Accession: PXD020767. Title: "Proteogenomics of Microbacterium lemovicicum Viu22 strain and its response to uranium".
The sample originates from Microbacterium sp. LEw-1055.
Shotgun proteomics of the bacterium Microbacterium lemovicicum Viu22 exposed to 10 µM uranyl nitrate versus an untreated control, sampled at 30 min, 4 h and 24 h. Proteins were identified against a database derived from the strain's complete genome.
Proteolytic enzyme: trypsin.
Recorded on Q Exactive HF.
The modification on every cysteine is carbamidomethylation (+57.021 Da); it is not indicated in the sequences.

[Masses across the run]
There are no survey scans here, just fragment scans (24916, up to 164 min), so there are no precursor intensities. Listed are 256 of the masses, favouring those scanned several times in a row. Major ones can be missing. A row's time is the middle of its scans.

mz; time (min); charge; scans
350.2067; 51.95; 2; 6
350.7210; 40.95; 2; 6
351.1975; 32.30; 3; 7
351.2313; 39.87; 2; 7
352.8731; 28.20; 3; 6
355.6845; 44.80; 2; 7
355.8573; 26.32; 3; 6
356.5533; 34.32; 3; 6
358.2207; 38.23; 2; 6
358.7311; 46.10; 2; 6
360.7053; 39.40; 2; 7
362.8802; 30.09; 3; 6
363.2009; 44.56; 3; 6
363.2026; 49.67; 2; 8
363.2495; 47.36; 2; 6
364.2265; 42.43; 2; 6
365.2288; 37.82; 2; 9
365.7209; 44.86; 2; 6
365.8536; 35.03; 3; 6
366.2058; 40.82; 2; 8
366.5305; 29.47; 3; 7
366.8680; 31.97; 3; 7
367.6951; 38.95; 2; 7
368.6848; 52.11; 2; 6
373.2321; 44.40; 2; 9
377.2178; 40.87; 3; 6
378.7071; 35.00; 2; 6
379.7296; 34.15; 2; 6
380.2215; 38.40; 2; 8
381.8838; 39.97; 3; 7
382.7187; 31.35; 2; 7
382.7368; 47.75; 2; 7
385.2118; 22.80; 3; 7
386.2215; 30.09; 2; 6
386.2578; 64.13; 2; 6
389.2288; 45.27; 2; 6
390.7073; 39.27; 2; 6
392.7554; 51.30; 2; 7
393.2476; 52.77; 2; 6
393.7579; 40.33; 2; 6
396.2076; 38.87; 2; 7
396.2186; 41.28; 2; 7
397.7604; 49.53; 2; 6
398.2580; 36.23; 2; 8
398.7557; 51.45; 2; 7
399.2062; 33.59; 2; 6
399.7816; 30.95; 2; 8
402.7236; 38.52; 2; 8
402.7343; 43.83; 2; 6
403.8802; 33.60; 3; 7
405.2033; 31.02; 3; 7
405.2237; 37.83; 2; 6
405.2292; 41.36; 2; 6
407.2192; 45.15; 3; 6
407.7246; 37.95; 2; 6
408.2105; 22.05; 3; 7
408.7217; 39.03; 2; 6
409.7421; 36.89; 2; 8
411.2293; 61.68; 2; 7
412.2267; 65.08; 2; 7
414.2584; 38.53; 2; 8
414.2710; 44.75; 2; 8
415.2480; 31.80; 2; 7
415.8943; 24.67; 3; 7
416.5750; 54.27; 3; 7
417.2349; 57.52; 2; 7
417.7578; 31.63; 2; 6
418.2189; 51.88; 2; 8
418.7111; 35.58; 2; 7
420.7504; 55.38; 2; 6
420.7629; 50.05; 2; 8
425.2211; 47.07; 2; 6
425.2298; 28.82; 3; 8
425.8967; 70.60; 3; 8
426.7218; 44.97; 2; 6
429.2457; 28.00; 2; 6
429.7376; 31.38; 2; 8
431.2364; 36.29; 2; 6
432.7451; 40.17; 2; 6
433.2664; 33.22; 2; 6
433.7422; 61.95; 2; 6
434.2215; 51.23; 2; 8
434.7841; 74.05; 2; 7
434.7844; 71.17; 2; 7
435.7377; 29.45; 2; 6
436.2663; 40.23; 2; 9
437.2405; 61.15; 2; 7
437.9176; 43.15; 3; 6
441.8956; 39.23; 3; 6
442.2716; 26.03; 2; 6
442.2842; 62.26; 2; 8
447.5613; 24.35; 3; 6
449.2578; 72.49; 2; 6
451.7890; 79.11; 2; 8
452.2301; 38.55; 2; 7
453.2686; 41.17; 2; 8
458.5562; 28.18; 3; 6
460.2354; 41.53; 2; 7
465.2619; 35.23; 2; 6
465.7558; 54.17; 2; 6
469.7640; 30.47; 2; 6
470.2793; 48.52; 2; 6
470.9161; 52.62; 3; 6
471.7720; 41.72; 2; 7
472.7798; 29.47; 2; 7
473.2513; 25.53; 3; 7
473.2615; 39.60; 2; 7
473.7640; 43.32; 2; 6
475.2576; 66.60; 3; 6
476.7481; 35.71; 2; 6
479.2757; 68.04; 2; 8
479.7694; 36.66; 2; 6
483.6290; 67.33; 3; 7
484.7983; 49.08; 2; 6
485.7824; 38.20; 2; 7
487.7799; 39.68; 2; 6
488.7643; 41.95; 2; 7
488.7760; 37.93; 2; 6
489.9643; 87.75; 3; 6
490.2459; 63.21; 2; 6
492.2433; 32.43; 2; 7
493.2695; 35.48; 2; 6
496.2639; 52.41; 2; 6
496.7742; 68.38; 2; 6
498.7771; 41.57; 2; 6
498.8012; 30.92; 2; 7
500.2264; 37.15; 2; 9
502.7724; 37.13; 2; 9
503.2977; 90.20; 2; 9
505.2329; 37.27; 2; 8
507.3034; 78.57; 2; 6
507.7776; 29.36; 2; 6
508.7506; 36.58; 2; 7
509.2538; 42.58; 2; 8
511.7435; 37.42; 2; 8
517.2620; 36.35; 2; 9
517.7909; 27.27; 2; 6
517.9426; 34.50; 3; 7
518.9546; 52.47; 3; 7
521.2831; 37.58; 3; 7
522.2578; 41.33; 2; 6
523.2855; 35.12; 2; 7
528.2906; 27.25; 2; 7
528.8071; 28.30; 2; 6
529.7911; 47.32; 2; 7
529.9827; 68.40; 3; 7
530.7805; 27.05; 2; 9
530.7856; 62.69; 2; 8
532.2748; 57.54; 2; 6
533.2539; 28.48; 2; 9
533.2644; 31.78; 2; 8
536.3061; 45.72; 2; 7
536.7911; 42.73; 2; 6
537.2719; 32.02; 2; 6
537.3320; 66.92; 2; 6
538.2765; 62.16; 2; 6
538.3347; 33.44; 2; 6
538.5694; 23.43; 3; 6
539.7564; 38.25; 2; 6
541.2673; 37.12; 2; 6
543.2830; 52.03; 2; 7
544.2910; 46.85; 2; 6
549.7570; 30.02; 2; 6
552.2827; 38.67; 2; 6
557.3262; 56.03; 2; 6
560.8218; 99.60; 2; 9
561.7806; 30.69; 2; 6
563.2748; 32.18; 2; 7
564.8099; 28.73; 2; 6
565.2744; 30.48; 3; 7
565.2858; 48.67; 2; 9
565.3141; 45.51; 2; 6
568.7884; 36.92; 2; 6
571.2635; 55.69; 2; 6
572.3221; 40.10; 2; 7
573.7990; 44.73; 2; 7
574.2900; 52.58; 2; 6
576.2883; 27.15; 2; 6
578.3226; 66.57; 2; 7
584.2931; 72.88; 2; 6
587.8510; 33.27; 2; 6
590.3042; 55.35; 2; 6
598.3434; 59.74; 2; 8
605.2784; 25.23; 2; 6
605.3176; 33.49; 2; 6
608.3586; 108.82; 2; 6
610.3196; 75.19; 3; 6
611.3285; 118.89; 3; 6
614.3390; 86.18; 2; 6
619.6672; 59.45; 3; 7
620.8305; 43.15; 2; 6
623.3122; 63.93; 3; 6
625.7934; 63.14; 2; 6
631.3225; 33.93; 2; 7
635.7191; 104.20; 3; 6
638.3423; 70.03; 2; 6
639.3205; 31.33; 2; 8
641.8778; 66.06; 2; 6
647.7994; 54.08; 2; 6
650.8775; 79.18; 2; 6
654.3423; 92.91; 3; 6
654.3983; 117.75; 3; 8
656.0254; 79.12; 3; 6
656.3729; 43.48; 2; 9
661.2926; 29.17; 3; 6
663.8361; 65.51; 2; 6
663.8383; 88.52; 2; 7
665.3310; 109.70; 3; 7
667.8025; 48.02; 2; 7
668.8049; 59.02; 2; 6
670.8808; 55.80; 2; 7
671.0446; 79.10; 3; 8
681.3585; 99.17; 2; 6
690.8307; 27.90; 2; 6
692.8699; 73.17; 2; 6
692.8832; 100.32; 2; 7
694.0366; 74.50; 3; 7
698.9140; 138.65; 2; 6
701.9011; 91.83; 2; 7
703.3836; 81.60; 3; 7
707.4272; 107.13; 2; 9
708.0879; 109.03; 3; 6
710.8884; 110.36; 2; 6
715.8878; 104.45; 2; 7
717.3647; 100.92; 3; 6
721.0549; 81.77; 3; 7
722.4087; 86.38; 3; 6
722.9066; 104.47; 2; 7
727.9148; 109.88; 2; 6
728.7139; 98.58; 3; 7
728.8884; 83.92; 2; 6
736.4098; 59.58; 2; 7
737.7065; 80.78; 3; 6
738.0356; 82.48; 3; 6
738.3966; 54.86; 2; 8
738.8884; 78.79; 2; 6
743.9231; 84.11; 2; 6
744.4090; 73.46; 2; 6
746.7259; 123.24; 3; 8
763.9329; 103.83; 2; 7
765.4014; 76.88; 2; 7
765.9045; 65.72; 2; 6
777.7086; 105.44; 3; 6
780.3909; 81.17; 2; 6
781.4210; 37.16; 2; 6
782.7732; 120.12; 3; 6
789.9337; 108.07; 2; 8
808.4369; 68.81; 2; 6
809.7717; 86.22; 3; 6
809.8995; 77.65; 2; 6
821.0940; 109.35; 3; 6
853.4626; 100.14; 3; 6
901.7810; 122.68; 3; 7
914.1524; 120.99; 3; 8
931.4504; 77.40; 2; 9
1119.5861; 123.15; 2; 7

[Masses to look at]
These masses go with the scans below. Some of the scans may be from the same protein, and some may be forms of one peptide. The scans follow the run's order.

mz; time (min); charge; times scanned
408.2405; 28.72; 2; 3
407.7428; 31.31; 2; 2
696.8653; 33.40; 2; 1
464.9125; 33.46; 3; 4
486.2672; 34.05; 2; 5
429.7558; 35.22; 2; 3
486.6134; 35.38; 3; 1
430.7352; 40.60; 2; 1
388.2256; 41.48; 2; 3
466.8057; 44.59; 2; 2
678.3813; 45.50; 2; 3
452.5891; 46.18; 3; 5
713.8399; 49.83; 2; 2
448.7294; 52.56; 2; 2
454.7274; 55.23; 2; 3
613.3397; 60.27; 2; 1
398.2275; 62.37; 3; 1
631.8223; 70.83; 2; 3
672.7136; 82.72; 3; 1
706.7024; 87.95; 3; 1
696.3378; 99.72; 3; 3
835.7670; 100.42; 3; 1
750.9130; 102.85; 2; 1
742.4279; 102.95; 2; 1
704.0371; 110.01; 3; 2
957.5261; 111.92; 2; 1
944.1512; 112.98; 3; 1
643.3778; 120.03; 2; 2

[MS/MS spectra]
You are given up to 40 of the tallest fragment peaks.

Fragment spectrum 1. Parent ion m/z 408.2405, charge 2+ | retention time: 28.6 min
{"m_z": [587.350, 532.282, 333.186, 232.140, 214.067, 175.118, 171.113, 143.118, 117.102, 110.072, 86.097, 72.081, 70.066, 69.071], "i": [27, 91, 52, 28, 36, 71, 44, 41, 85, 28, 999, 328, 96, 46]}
Ions assigned: 175.12 y1 +R; 232.14 y2 +G; 333.19 y3 +T; 532.28 y5 +AQ; 171.11 b2 +IG; 143.12 a2; 86.10 immonium L/I
Possible identities:
1. IGIAQTGR (0.99)

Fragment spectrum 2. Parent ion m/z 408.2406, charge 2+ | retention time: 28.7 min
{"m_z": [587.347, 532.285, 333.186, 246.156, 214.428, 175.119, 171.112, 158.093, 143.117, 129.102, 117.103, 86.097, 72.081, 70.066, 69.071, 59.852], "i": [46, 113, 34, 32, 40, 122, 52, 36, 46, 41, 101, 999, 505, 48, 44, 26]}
Same precursor as scan 1 and at about the same time. Recurring here: that scan's b2, y1, y3 and y5.
Ions assigned: 175.12 y1 +R; 333.19 y3 +TG; 532.29 y5 +AQ; 171.11 b2 +IG; 158.09 y1-NH3; 143.12 a2; 86.10 immonium L/I
Possible identities:
1. IGIAQTGR (0.95)

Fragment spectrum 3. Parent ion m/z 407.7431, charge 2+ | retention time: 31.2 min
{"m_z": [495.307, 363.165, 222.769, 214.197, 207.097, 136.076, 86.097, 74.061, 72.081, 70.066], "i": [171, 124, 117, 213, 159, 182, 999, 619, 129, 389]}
Ions assigned: 207.10 y2 +TS; 495.31 b5; 70.07 immonium P; 72.08 immonium V; 74.06 immonium T; 86.10 immonium L/I
Possible identities:
1. RVPAALTS (0.90)

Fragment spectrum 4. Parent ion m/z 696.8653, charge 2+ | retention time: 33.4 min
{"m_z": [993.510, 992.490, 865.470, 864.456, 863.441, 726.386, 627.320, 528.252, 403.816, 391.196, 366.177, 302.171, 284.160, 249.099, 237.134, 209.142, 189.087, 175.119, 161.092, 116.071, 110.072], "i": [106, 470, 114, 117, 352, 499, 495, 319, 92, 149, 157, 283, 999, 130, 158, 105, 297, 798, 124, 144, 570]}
Ions assigned: 175.12 y1 +R; 391.20 y3 +TD; 528.25 y4 +H; 627.32 y5 +V; 726.39 y6 +V; 863.44 y7 +H; 992.49 y8 +E; 189.09 b2 +ST; 302.17 b3 +L; 865.47 b8; 284.16 b3-H2O; 161.09 a2; 237.13 internal HV; 366.18 internal VEH; 110.07 immonium H
Possible identities:
1. STLVEHVVHTDR (0.99)

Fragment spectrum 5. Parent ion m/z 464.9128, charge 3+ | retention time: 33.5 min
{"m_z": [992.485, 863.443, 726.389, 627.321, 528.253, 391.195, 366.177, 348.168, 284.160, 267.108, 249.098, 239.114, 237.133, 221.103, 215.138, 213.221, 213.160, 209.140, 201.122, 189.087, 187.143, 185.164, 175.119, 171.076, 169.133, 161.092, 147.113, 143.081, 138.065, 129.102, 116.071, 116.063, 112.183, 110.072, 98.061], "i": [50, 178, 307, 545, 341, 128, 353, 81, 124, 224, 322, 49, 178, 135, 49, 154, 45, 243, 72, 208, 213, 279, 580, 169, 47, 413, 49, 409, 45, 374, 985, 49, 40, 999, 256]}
The same neutral mass as scan 4, in a different charge state and at about the same time. Shared peaks include scan 4's b2, y1, y3, y4, y5, y6, y7 and y8.
Ions assigned: 175.12 y1 +R; 391.20 y3 +TD; 528.25 y4 +H; 627.32 y5 +V; 726.39 y6 +V; 863.44 y7 +H; 992.49 y8 +E; 189.09 b2 +ST; 171.08 b2-H2O; 284.16 b3-H2O; 161.09 a2; 185.16 internal LV-CO; 187.14 internal TL-CO; 209.14 internal HV-CO; 213.16 internal LV; 215.14 internal TL; 221.10 internal HT-H2O; 237.13 internal HV; 239.11 internal HT; 249.10 internal EH-H2O; 267.11 internal EH; 348.17 internal VEH-H2O; 366.18 internal VEH; 110.07 immonium H
Possible identities:
1. STLVEHVVHTDR (0.99)

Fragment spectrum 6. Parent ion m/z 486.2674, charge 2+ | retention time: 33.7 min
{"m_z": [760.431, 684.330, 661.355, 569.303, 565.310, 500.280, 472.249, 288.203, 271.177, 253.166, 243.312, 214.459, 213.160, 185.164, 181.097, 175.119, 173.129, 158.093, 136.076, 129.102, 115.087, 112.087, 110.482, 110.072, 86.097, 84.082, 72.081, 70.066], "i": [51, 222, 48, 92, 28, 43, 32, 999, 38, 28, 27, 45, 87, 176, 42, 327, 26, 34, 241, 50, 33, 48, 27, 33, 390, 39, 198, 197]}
Ions assigned: 175.12 y1 +R; 288.20 y2 +L; 500.28 y4 +PD; 472.25 b4; 569.30 b5 +P; 684.33 b6 +D; 158.09 y1-NH3; 271.18 y2-NH3; 70.07 immonium P; 86.10 immonium L/I; 112.09 immonium R-NH3
Possible identities:
1. DSLRPDLR (0.98)

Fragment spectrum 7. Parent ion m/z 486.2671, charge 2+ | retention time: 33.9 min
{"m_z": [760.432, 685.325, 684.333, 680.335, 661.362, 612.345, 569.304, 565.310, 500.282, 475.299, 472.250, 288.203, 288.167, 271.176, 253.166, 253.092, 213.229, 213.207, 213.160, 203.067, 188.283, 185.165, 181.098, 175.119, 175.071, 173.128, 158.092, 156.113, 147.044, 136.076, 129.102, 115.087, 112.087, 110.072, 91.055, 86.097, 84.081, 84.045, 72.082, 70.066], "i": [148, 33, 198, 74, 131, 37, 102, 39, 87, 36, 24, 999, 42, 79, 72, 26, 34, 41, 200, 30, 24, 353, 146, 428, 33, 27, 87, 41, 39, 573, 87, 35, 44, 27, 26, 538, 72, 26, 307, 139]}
The same precursor as scan 6 and at about the same time. Recurring here: that scan's b4, b5, b6, y1, y2 and y4.
Ions assigned: 175.12 y1 +R; 288.20 y2 +L; 500.28 y4 +PD; 203.07 b2 +DS; 472.25 b4 +LR; 569.30 b5 +P; 684.33 b6 +D; 158.09 y1-NH3; 271.18 y2-NH3; 175.07 a2; 70.07 immonium P; 86.10 immonium L/I; 112.09 immonium R-NH3
Possible identities:
1. DSLRPDLR (0.99)

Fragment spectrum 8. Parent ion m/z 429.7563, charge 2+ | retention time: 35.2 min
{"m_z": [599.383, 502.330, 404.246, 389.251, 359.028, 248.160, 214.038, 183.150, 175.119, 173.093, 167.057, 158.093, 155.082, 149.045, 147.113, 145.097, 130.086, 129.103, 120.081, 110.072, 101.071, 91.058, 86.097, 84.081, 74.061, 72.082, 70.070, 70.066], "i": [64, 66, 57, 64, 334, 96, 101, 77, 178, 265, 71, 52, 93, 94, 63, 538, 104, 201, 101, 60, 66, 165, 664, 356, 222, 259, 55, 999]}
Ions assigned: 175.12 y1 +R; 389.25 y3 +LT; 502.33 y4 +I; 599.38 y5 +P; 173.09 b2 +TA; 158.09 y1-NH3; 155.08 b2-H2O; 74.06 a1; 145.10 a2; 70.07 immonium P; 86.10 immonium L/I
Possible identities:
1. TASPILTR (0.99)

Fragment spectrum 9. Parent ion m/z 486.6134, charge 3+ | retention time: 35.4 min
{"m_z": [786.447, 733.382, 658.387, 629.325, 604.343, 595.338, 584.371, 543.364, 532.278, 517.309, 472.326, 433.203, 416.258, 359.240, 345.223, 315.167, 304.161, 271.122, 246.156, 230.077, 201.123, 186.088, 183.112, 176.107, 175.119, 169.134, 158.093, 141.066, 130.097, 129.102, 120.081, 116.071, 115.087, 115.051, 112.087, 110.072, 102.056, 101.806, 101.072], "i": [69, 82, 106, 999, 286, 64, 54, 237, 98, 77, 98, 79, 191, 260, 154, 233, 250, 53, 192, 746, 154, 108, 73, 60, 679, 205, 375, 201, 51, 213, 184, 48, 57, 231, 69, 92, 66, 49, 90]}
Ions assigned: 175.12 y1 +R; 345.22 y3 +GI; 416.26 y4 +A; 517.31 y5 +T; 604.34 y6 +S; 733.38 y7 +E; 158.09 y1-NH3; 595.34 b5-NH3; 102.06 immonium E; 112.09 immonium R-NH3
Possible identities:
1. KMRPVIESTAGIR (0.99)
Apparently also in the isolation window: ANQDAILAR, charge 2, m/z 486.27; its peaks: 186.09 b2; 246.16 y2; 359.24 y3; 472.33 y4; 543.36 y5; 658.39 y6; 786.45 y7

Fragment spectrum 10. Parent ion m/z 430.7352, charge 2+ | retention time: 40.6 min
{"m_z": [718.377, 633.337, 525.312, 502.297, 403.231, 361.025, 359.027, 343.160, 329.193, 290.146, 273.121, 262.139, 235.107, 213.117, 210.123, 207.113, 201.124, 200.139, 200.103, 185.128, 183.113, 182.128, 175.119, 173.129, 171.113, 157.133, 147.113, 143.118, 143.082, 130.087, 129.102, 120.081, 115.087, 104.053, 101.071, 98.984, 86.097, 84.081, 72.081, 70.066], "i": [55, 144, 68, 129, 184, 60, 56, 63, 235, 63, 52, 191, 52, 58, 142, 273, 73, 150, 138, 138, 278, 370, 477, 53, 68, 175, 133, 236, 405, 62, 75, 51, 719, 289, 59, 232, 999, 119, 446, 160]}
Ions assigned: 175.12 y1 +R; 290.15 y2 +D; 403.23 y3 +I; 502.30 y4 +V; 633.34 y5 +M; 273.12 y2-NH3; 210.12 b2-H2O; 101.07 a1; 200.14 a2; 72.08 immonium V; 86.10 immonium L/I; 104.05 immonium M
Possible identities:
1. QVMVIDR (0.90)
Source protein: ferredoxin--NADP(+) reductase (PWF71_13845, A0AAJ5SKX8, Microbacterium maritypicum)

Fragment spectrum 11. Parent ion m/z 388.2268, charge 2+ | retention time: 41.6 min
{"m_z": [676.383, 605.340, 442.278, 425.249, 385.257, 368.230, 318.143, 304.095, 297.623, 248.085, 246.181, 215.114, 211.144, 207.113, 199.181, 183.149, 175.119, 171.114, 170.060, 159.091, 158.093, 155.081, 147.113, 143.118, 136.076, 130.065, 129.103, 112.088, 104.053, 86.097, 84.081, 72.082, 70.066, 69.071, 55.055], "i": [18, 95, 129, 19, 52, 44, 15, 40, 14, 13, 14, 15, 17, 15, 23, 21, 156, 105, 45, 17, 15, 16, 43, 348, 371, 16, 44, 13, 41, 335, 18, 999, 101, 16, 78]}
Ions assigned: 175.12 y1 +R; 385.26 y3 +PL; 442.28 y4 +G; 605.34 y5 +Y; 676.38 y6 +A; 171.11 b2 +VA; 158.09 y1-NH3; 368.23 y3-NH3; 425.25 y4-NH3; 143.12 a2; 155.08 internal GP; 183.15 internal PL-CO; 211.14 internal PL; 70.07 immonium P; 72.08 immonium V; 86.10 immonium L/I; 112.09 immonium R-NH3; 136.08 immonium Y
Possible identities:
1. VAYGPLR (0.99)

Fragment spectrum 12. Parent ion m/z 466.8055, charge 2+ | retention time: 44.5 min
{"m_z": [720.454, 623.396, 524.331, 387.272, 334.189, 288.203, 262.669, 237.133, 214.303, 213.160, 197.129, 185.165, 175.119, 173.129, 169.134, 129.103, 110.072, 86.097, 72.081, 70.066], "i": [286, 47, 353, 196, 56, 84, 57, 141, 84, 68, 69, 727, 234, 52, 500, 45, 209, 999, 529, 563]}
Ions assigned: 175.12 y1 +R; 288.20 y2 +L; 387.27 y3 +V; 524.33 y4 +H; 262.67 y4^2; 623.40 y5 +V; 720.45 y6 +P; 213.16 b2 +VI; 185.17 a2; 169.13 internal PV-CO; 197.13 internal PV; 237.13 internal VH; 334.19 internal PVH; 70.07 immonium P; 72.08 immonium V; 86.10 immonium L/I; 110.07 immonium H
Possible identities:
1. VIPVHVLR (0.85)
2. VLPVHVLR (0.10)
Mass alone cannot separate the I and L versions.
Source protein: ABC transporter permease (DC432_10090, A0A2T7WGZ3, Microbacterium testaceum)

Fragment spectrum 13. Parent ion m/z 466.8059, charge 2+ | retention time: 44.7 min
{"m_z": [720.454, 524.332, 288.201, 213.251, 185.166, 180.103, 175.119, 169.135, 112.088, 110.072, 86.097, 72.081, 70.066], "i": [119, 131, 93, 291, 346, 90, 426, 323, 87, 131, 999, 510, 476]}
Same precursor as scan 12 and at about the same time. Shared peaks include that scan's y1, y2, y4 and y6.
Ions assigned: 175.12 y1 +R; 288.20 y2 +L; 524.33 y4 +HV; 720.45 y6 +PV; 185.17 a2; 70.07 immonium P; 72.08 immonium V; 86.10 immonium L/I; 110.07 immonium H; 112.09 immonium R-NH3
Possible identities:
1. VIPVHVLR (0.85)
2. VLPVHVLR (0.10)
Mass alone cannot separate the I and L versions.
Source protein: ABC transporter permease (DC432_10090, A0A2T7WGZ3, Microbacterium testaceum)

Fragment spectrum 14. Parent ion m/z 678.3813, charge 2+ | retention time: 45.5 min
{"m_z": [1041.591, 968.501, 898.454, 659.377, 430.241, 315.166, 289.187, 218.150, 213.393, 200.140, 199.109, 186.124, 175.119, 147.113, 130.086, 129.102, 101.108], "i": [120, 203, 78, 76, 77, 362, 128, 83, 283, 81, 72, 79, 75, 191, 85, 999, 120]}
Ions assigned: 147.11 y1 +K; 218.15 y2 +A; 289.19 y3 +A; 659.38 y7; 1041.59 y11; 200.14 b2 +KA; 315.17 b3 +D; 968.50 b10; 129.10 y1-H2O; 130.09 y1-NH3; 101.11 a1
Possible identities:
1. KADPSVVEAAVAAK (0.99)

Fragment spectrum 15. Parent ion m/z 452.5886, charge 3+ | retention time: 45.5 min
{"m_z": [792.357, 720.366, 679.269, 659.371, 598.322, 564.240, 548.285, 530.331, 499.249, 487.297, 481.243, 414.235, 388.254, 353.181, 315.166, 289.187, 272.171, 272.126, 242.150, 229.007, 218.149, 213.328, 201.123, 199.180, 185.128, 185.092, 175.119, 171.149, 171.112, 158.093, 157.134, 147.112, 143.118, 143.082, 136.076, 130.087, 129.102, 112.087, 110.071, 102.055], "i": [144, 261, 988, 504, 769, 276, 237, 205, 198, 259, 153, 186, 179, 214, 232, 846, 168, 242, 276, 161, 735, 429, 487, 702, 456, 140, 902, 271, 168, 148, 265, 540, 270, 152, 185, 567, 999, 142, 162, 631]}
The same neutral mass as scan 14, in a different charge state and at about the same time. Recurring here: scan 14's b3, y1, y2, y3 and y7.
Ions assigned: 147.11 y1 +K; 218.15 y2 +A; 289.19 y3 +A; 388.25 y4 +V; 530.33 y6 +AA; 659.37 y7 +E; 315.17 b3 +KAD; 499.25 b5 +PS; 598.32 b6 +V; 129.10 y1-H2O; 130.09 y1-NH3; 201.12 y2-NH3; 481.24 b5-H2O; 242.15 internal AAV; 272.13 internal EAA; 102.06 immonium E
Possible identities:
1. KADPSVVEAAVAAK (0.99)

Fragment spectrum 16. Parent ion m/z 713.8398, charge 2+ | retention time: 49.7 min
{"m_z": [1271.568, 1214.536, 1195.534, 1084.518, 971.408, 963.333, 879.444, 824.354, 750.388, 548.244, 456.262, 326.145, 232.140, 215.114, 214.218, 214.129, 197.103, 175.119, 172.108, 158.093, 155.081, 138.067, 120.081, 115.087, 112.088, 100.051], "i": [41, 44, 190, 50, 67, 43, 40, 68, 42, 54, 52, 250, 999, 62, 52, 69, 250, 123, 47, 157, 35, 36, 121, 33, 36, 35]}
Ions assigned: 175.12 y1 +R; 232.14 y2 +G; 548.24 y5 +NSD; 824.35 y7 +FE; 971.41 y8 +F; 1084.52 y9 +I; 214.13 b2 +GR; 456.26 b4 +EI; 750.39 b6 +FF; 879.44 b7 +E; 1195.53 b10 +NSD; 158.09 y1-NH3; 215.11 y2-NH3; 197.10 b2-NH3; 326.15 b3-NH3; 112.09 immonium R-NH3; 120.08 immonium F
Possible identities:
1. GREIFFENSDGR (0.99)

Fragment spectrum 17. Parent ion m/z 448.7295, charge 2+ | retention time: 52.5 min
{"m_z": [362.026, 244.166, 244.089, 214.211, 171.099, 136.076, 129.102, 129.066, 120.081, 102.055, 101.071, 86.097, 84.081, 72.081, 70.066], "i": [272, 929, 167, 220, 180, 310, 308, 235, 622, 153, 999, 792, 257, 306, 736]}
Ions assigned: 244.17 y2 +PK; 129.07 b2 +GA; 244.09 b3 +D; 129.10 y1-H2O; 101.07 a2; 70.07 immonium P; 72.08 immonium V; 84.08 immonium K-NH3; 120.08 immonium F; 136.08 immonium Y
Possible identities:
1. GADFYVPK (0.90)

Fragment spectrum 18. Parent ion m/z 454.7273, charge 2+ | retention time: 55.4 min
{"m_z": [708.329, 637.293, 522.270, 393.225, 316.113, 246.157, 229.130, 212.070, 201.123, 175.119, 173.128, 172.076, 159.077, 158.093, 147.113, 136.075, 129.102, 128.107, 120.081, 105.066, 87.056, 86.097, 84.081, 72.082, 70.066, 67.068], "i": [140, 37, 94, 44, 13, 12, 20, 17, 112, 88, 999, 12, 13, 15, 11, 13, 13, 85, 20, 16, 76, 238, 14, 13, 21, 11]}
Ions assigned: 175.12 y1 +R; 246.16 y2 +A; 393.23 y3 +F; 522.27 y4 +E; 637.29 y5 +D; 708.33 y6 +A; 201.12 b2 +SI; 158.09 y1-NH3; 229.13 y2-NH3; 173.13 a2; 316.11 internal ADE; 86.10 immonium L/I; 120.08 immonium F
Possible identities:
1. SIADEFAR (0.99)

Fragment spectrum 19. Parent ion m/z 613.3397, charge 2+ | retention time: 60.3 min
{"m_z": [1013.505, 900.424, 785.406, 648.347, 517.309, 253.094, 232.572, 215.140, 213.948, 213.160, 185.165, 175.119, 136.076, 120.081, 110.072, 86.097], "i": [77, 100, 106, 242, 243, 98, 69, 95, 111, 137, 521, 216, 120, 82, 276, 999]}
Ions assigned: 175.12 y1 +R; 517.31 y5; 648.35 y6 +M; 785.41 y7 +H; 900.42 y8 +D; 1013.51 y9 +L; 213.16 b2 +VI; 185.17 a2; 215.14 internal LT; 253.09 internal DH; 86.10 immonium L/I; 110.07 immonium H
Possible identities:
1. VILDHMAGLTR (0.99)

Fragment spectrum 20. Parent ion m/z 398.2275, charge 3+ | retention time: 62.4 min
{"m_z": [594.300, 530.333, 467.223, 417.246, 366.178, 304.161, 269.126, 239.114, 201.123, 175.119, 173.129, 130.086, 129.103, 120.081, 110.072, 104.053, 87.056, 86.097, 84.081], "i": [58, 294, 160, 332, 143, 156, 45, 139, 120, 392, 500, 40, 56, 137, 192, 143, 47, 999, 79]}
Ions assigned: 175.12 y1 +R; 304.16 y2 +E; 417.25 y3 +L; 530.33 y4 +L; 366.18 b3 +DIH; 467.22 b4 +T; 201.12 a2; 239.11 internal HT; 86.10 immonium L/I; 110.07 immonium H
Possible identities:
1. DIHTPVLLER (0.99)
Source protein: 16S rRNA methyltransferase (NS220_18930, A0A147EH20, Microbacterium testaceum)

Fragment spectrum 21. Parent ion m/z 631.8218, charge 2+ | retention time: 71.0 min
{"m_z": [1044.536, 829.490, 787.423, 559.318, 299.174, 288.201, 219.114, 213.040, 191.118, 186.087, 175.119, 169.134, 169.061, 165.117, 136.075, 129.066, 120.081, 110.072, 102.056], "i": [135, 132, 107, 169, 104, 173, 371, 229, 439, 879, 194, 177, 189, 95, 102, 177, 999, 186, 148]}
Ions assigned: 175.12 y1 +R; 288.20 y2 +L; 559.32 y5 +AAE; 787.42 y7 +LD; 1044.54 y10 +AGE; 219.11 b2 +FA; 191.12 a2; 129.07 internal AG; 102.06 immonium E; 120.08 immonium F
Possible identities:
1. FAAGELDAAELR (0.90)

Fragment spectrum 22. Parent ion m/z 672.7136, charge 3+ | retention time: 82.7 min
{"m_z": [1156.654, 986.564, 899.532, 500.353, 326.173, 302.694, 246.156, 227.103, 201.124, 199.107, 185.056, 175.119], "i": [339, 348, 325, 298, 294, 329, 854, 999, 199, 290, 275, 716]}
Ions assigned: 175.12 y1 +R; 500.35 y4 +LLV; 899.53 y8; 986.56 y9 +S; 1156.65 y11 +GL; 326.17 b3 +VPE; 199.11 internal PE-CO; 201.12 internal LS; 227.10 internal PE
Possible identities:
1. VPEVVQAHGLSGQVDLLVR (0.90)

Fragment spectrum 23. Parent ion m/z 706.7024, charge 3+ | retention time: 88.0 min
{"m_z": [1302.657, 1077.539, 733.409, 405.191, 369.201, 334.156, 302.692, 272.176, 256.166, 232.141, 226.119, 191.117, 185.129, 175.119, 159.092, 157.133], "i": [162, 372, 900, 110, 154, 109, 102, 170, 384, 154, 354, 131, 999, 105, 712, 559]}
Ions assigned: 175.12 y1 +R; 232.14 y2 +G; 369.20 y3 +H; 733.41 y7; 1077.54 y11; 1302.66 y13 +PQ; 185.13 b2 +LA; 256.17 b3 +A; 157.13 a2; 226.12 internal PQ; 334.16 internal FW; 405.19 internal AFW; 159.09 immonium W
Possible identities:
1. LAAFWLNPQGGTEPGPLHGR (0.90)

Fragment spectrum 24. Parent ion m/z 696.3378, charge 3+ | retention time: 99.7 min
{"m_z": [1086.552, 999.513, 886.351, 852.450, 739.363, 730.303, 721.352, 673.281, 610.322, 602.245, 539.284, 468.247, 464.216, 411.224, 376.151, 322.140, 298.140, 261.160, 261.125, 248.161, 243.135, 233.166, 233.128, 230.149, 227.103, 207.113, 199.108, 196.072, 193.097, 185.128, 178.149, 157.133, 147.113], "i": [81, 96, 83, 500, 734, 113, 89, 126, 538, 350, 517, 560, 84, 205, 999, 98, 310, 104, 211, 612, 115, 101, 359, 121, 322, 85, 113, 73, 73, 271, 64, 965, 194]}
Ions assigned: 147.11 y1 +K; 248.16 y2 +T; 411.22 y3 +Y; 468.25 y4 +G; 539.28 y5 +A; 610.32 y6 +A; 739.36 y7 +E; 852.45 y8 +L; 999.51 y9 +F; 1086.55 y10 +S; 185.13 b2 +AL; 230.15 y2-H2O; 721.35 y7-H2O; 157.13 a2; 199.11 internal PE-CO; 227.10 internal PE; 233.13 internal PY-CO; 233.17 internal FL-CO; 243.14 internal LE; 261.13 internal PY; 261.16 internal FL; 298.14 internal PEA; 322.14 internal SSF; 376.15 internal PYD; 602.25 internal PYDPE; 673.28 internal PYDPEA
Possible identities:
1. ALPYDPEAGSSFLEAAGYTK (0.99)

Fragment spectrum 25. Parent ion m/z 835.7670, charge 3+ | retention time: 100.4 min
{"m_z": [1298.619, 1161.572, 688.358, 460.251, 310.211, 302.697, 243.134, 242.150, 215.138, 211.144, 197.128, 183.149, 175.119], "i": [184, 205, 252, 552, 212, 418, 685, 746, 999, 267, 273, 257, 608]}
Ions assigned: 175.12 y1 +R; 460.25 y4 +GID; 688.36 y6 +LD; 1161.57 y11; 1298.62 y12 +H; 243.13 b2 +EI; 215.14 a2; 183.15 internal PL-CO; 197.13 internal VP; 211.14 internal PL; 242.15 internal IQ; 310.21 internal VPL
Possible identities:
1. EIIQVPLVEGEHGSTLDLDGIDR (0.90)

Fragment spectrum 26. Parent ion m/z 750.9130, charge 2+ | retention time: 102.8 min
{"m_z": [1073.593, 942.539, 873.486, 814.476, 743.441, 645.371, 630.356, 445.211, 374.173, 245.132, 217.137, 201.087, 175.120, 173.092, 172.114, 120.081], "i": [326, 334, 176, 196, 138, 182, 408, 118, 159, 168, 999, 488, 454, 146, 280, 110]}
Ions assigned: 175.12 y1 +R; 630.36 y6; 743.44 y7 +L; 814.48 y8 +A; 942.54 y9 +Q; 245.13 b2 +MI; 374.17 b3 +E; 445.21 b4 +A; 217.14 a2; 173.09 internal EA-CO; 201.09 internal EA
Possible identities:
1. MIEALQALGVGIER at M+1 (0.90)

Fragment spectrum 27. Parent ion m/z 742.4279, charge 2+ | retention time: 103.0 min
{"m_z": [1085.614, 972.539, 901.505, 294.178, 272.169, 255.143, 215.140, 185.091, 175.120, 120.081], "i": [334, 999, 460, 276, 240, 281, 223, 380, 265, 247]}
Ions assigned: 175.12 y1 +R; 272.17 y2 +P; 901.51 y9; 972.54 y10 +A; 1085.61 y11 +L; 185.09 b2 +SP; 255.14 y2-NH3
Possible identities:
1. SPLTLAASVTSALPR (0.90)

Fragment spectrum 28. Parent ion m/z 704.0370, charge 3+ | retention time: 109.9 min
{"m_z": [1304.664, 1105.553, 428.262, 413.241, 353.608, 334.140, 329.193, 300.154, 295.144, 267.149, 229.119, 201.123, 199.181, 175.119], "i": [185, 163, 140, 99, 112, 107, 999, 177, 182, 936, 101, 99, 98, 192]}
Ions assigned: 175.12 y1 +R; 329.19 y3 +PG; 428.26 y4 +V; 1304.66 y12; 295.14 b2 +FF; 267.15 a2; 201.12 internal DL-CO; 229.12 internal DL; 300.15 internal ADL; 334.14 internal FAD; 413.24 internal ADLI
Possible identities:
1. FFADLIVAQTDDAFKVPGR (0.90)
Source protein: Aldehyde dehydrogenase (MTE01_02570, A0A4Y3QGM3, Microbacterium testaceum)

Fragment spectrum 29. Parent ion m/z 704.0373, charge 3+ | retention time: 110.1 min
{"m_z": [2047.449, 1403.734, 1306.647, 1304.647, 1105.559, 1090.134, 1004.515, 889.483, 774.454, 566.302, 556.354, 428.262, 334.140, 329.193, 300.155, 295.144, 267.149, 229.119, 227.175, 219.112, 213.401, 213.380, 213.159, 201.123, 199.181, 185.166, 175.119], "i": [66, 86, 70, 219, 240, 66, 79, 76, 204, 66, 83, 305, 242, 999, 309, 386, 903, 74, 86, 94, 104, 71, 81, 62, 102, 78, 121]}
Same precursor as scan 28 and at about the same time. The peaks in common include scan 28's b2, y1, y3, y4 and y12.
Ions assigned: 175.12 y1 +R; 329.19 y3 +PG; 428.26 y4 +V; 556.35 y5 +K; 774.45 y7 +AF; 889.48 y8 +D; 1004.52 y9 +D; 1105.56 y10 +T; 1304.65 y12 +AQ; 1403.73 y13 +V; 295.14 b2 +FF; 267.15 a2; 185.17 internal IV-CO; 199.18 internal LI-CO; 201.12 internal DL-CO; 213.16 internal IV; 219.11 internal FA; 227.18 internal LI; 229.12 internal DL; 300.16 internal ADL; 334.14 internal FAD
Possible identities:
1. FFADLIVAQTDDAFKVPGR (0.99)
Source protein: Aldehyde dehydrogenase (MTE01_02570, A0A4Y3QGM3, Microbacterium testaceum)

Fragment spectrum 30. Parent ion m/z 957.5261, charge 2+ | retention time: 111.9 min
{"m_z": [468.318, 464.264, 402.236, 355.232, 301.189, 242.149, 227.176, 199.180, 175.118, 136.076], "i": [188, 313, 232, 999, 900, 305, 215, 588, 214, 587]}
Ions assigned: 301.19 y3 +PGK; 402.24 y4 +T; 227.18 b2 +II; 355.23 b3 +Q; 468.32 b4 +L; 199.18 a2; 242.15 internal IQ
Possible identities:
1. IIQLIDLTTLEGSDTPGK (0.90)

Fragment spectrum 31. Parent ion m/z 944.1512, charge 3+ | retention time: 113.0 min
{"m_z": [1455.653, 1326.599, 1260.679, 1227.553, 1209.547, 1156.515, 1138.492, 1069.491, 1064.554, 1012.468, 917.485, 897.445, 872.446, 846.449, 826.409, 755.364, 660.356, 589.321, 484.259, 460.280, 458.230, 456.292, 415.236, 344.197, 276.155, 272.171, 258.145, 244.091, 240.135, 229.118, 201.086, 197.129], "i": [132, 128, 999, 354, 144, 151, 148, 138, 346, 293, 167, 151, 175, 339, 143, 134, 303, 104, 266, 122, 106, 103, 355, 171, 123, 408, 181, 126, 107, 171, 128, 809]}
Ions assigned: nothing assigned
Possible identities: not identified
A peptide near this m/z would explain some peaks: AGTTVSHTAADGSAVELPVFASVAEAIEK, charge 3, m/z 943.48; its peaks: 276.16 y2; 460.28 y4; 589.32 y5; 660.36 y6; 755.36 b8; 826.41 b9; 897.45 b10; 1012.47 b11; 1069.49 b12; 1227.55 b14; 1260.68 y12

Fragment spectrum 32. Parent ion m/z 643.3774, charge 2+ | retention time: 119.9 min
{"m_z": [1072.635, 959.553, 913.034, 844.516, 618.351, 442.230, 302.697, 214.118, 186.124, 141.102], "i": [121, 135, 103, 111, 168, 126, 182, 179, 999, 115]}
Ions assigned: 618.35 y6; 844.52 y8 +LL; 959.55 y9 +D; 1072.64 y10 +L; 214.12 b2 +NV; 442.23 b4 +LD; 186.12 a2
Possible identities:
1. NVLDLLALTTGR (0.90)

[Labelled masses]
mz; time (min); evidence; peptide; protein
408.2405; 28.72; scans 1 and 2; IGIAQTGR; -
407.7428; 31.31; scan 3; RVPAALTS; -
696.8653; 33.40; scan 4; STLVEHVVHTDR; -
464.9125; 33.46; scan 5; STLVEHVVHTDR; -
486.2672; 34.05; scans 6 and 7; DSLRPDLR; -
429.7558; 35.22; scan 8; TASPILTR; -
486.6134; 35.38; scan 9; KMRPVIESTAGIR; -
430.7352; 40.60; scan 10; QVMVIDR; ferredoxin--NADP(+) reductase (A0AAJ5SKX8)
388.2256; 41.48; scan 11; VAYGPLR; -
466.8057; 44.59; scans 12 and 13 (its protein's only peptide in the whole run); VIPVHVLR; ABC transporter permease (A0A2T7WGZ3) (rests on one peptide)
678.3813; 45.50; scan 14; KADPSVVEAAVAAK; -
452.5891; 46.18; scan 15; KADPSVVEAAVAAK; -
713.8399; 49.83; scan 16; GREIFFENSDGR; -
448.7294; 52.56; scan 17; GADFYVPK; -
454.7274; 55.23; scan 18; SIADEFAR; -
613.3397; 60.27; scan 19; VILDHMAGLTR; -
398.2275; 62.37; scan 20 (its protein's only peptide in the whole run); DIHTPVLLER; 16S rRNA methyltransferase (A0A147EH20) (rests on one peptide)
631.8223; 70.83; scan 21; FAAGELDAAELR; -
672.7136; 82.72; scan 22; VPEVVQAHGLSGQVDLLVR; -
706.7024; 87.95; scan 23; LAAFWLNPQGGTEPGPLHGR; -
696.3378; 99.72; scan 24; ALPYDPEAGSSFLEAAGYTK; -
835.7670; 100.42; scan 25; EIIQVPLVEGEHGSTLDLDGIDR; -
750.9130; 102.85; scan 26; MIEALQALGVGIER at M+1; -
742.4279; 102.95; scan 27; SPLTLAASVTSALPR; -
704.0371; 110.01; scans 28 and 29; FFADLIVAQTDDAFKVPGR; Aldehyde dehydrogenase (A0A4Y3QGM3)
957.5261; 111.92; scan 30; IIQLIDLTTLEGSDTPGK; -
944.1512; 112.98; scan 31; unassigned; -
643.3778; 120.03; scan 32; NVLDLLALTTGR; -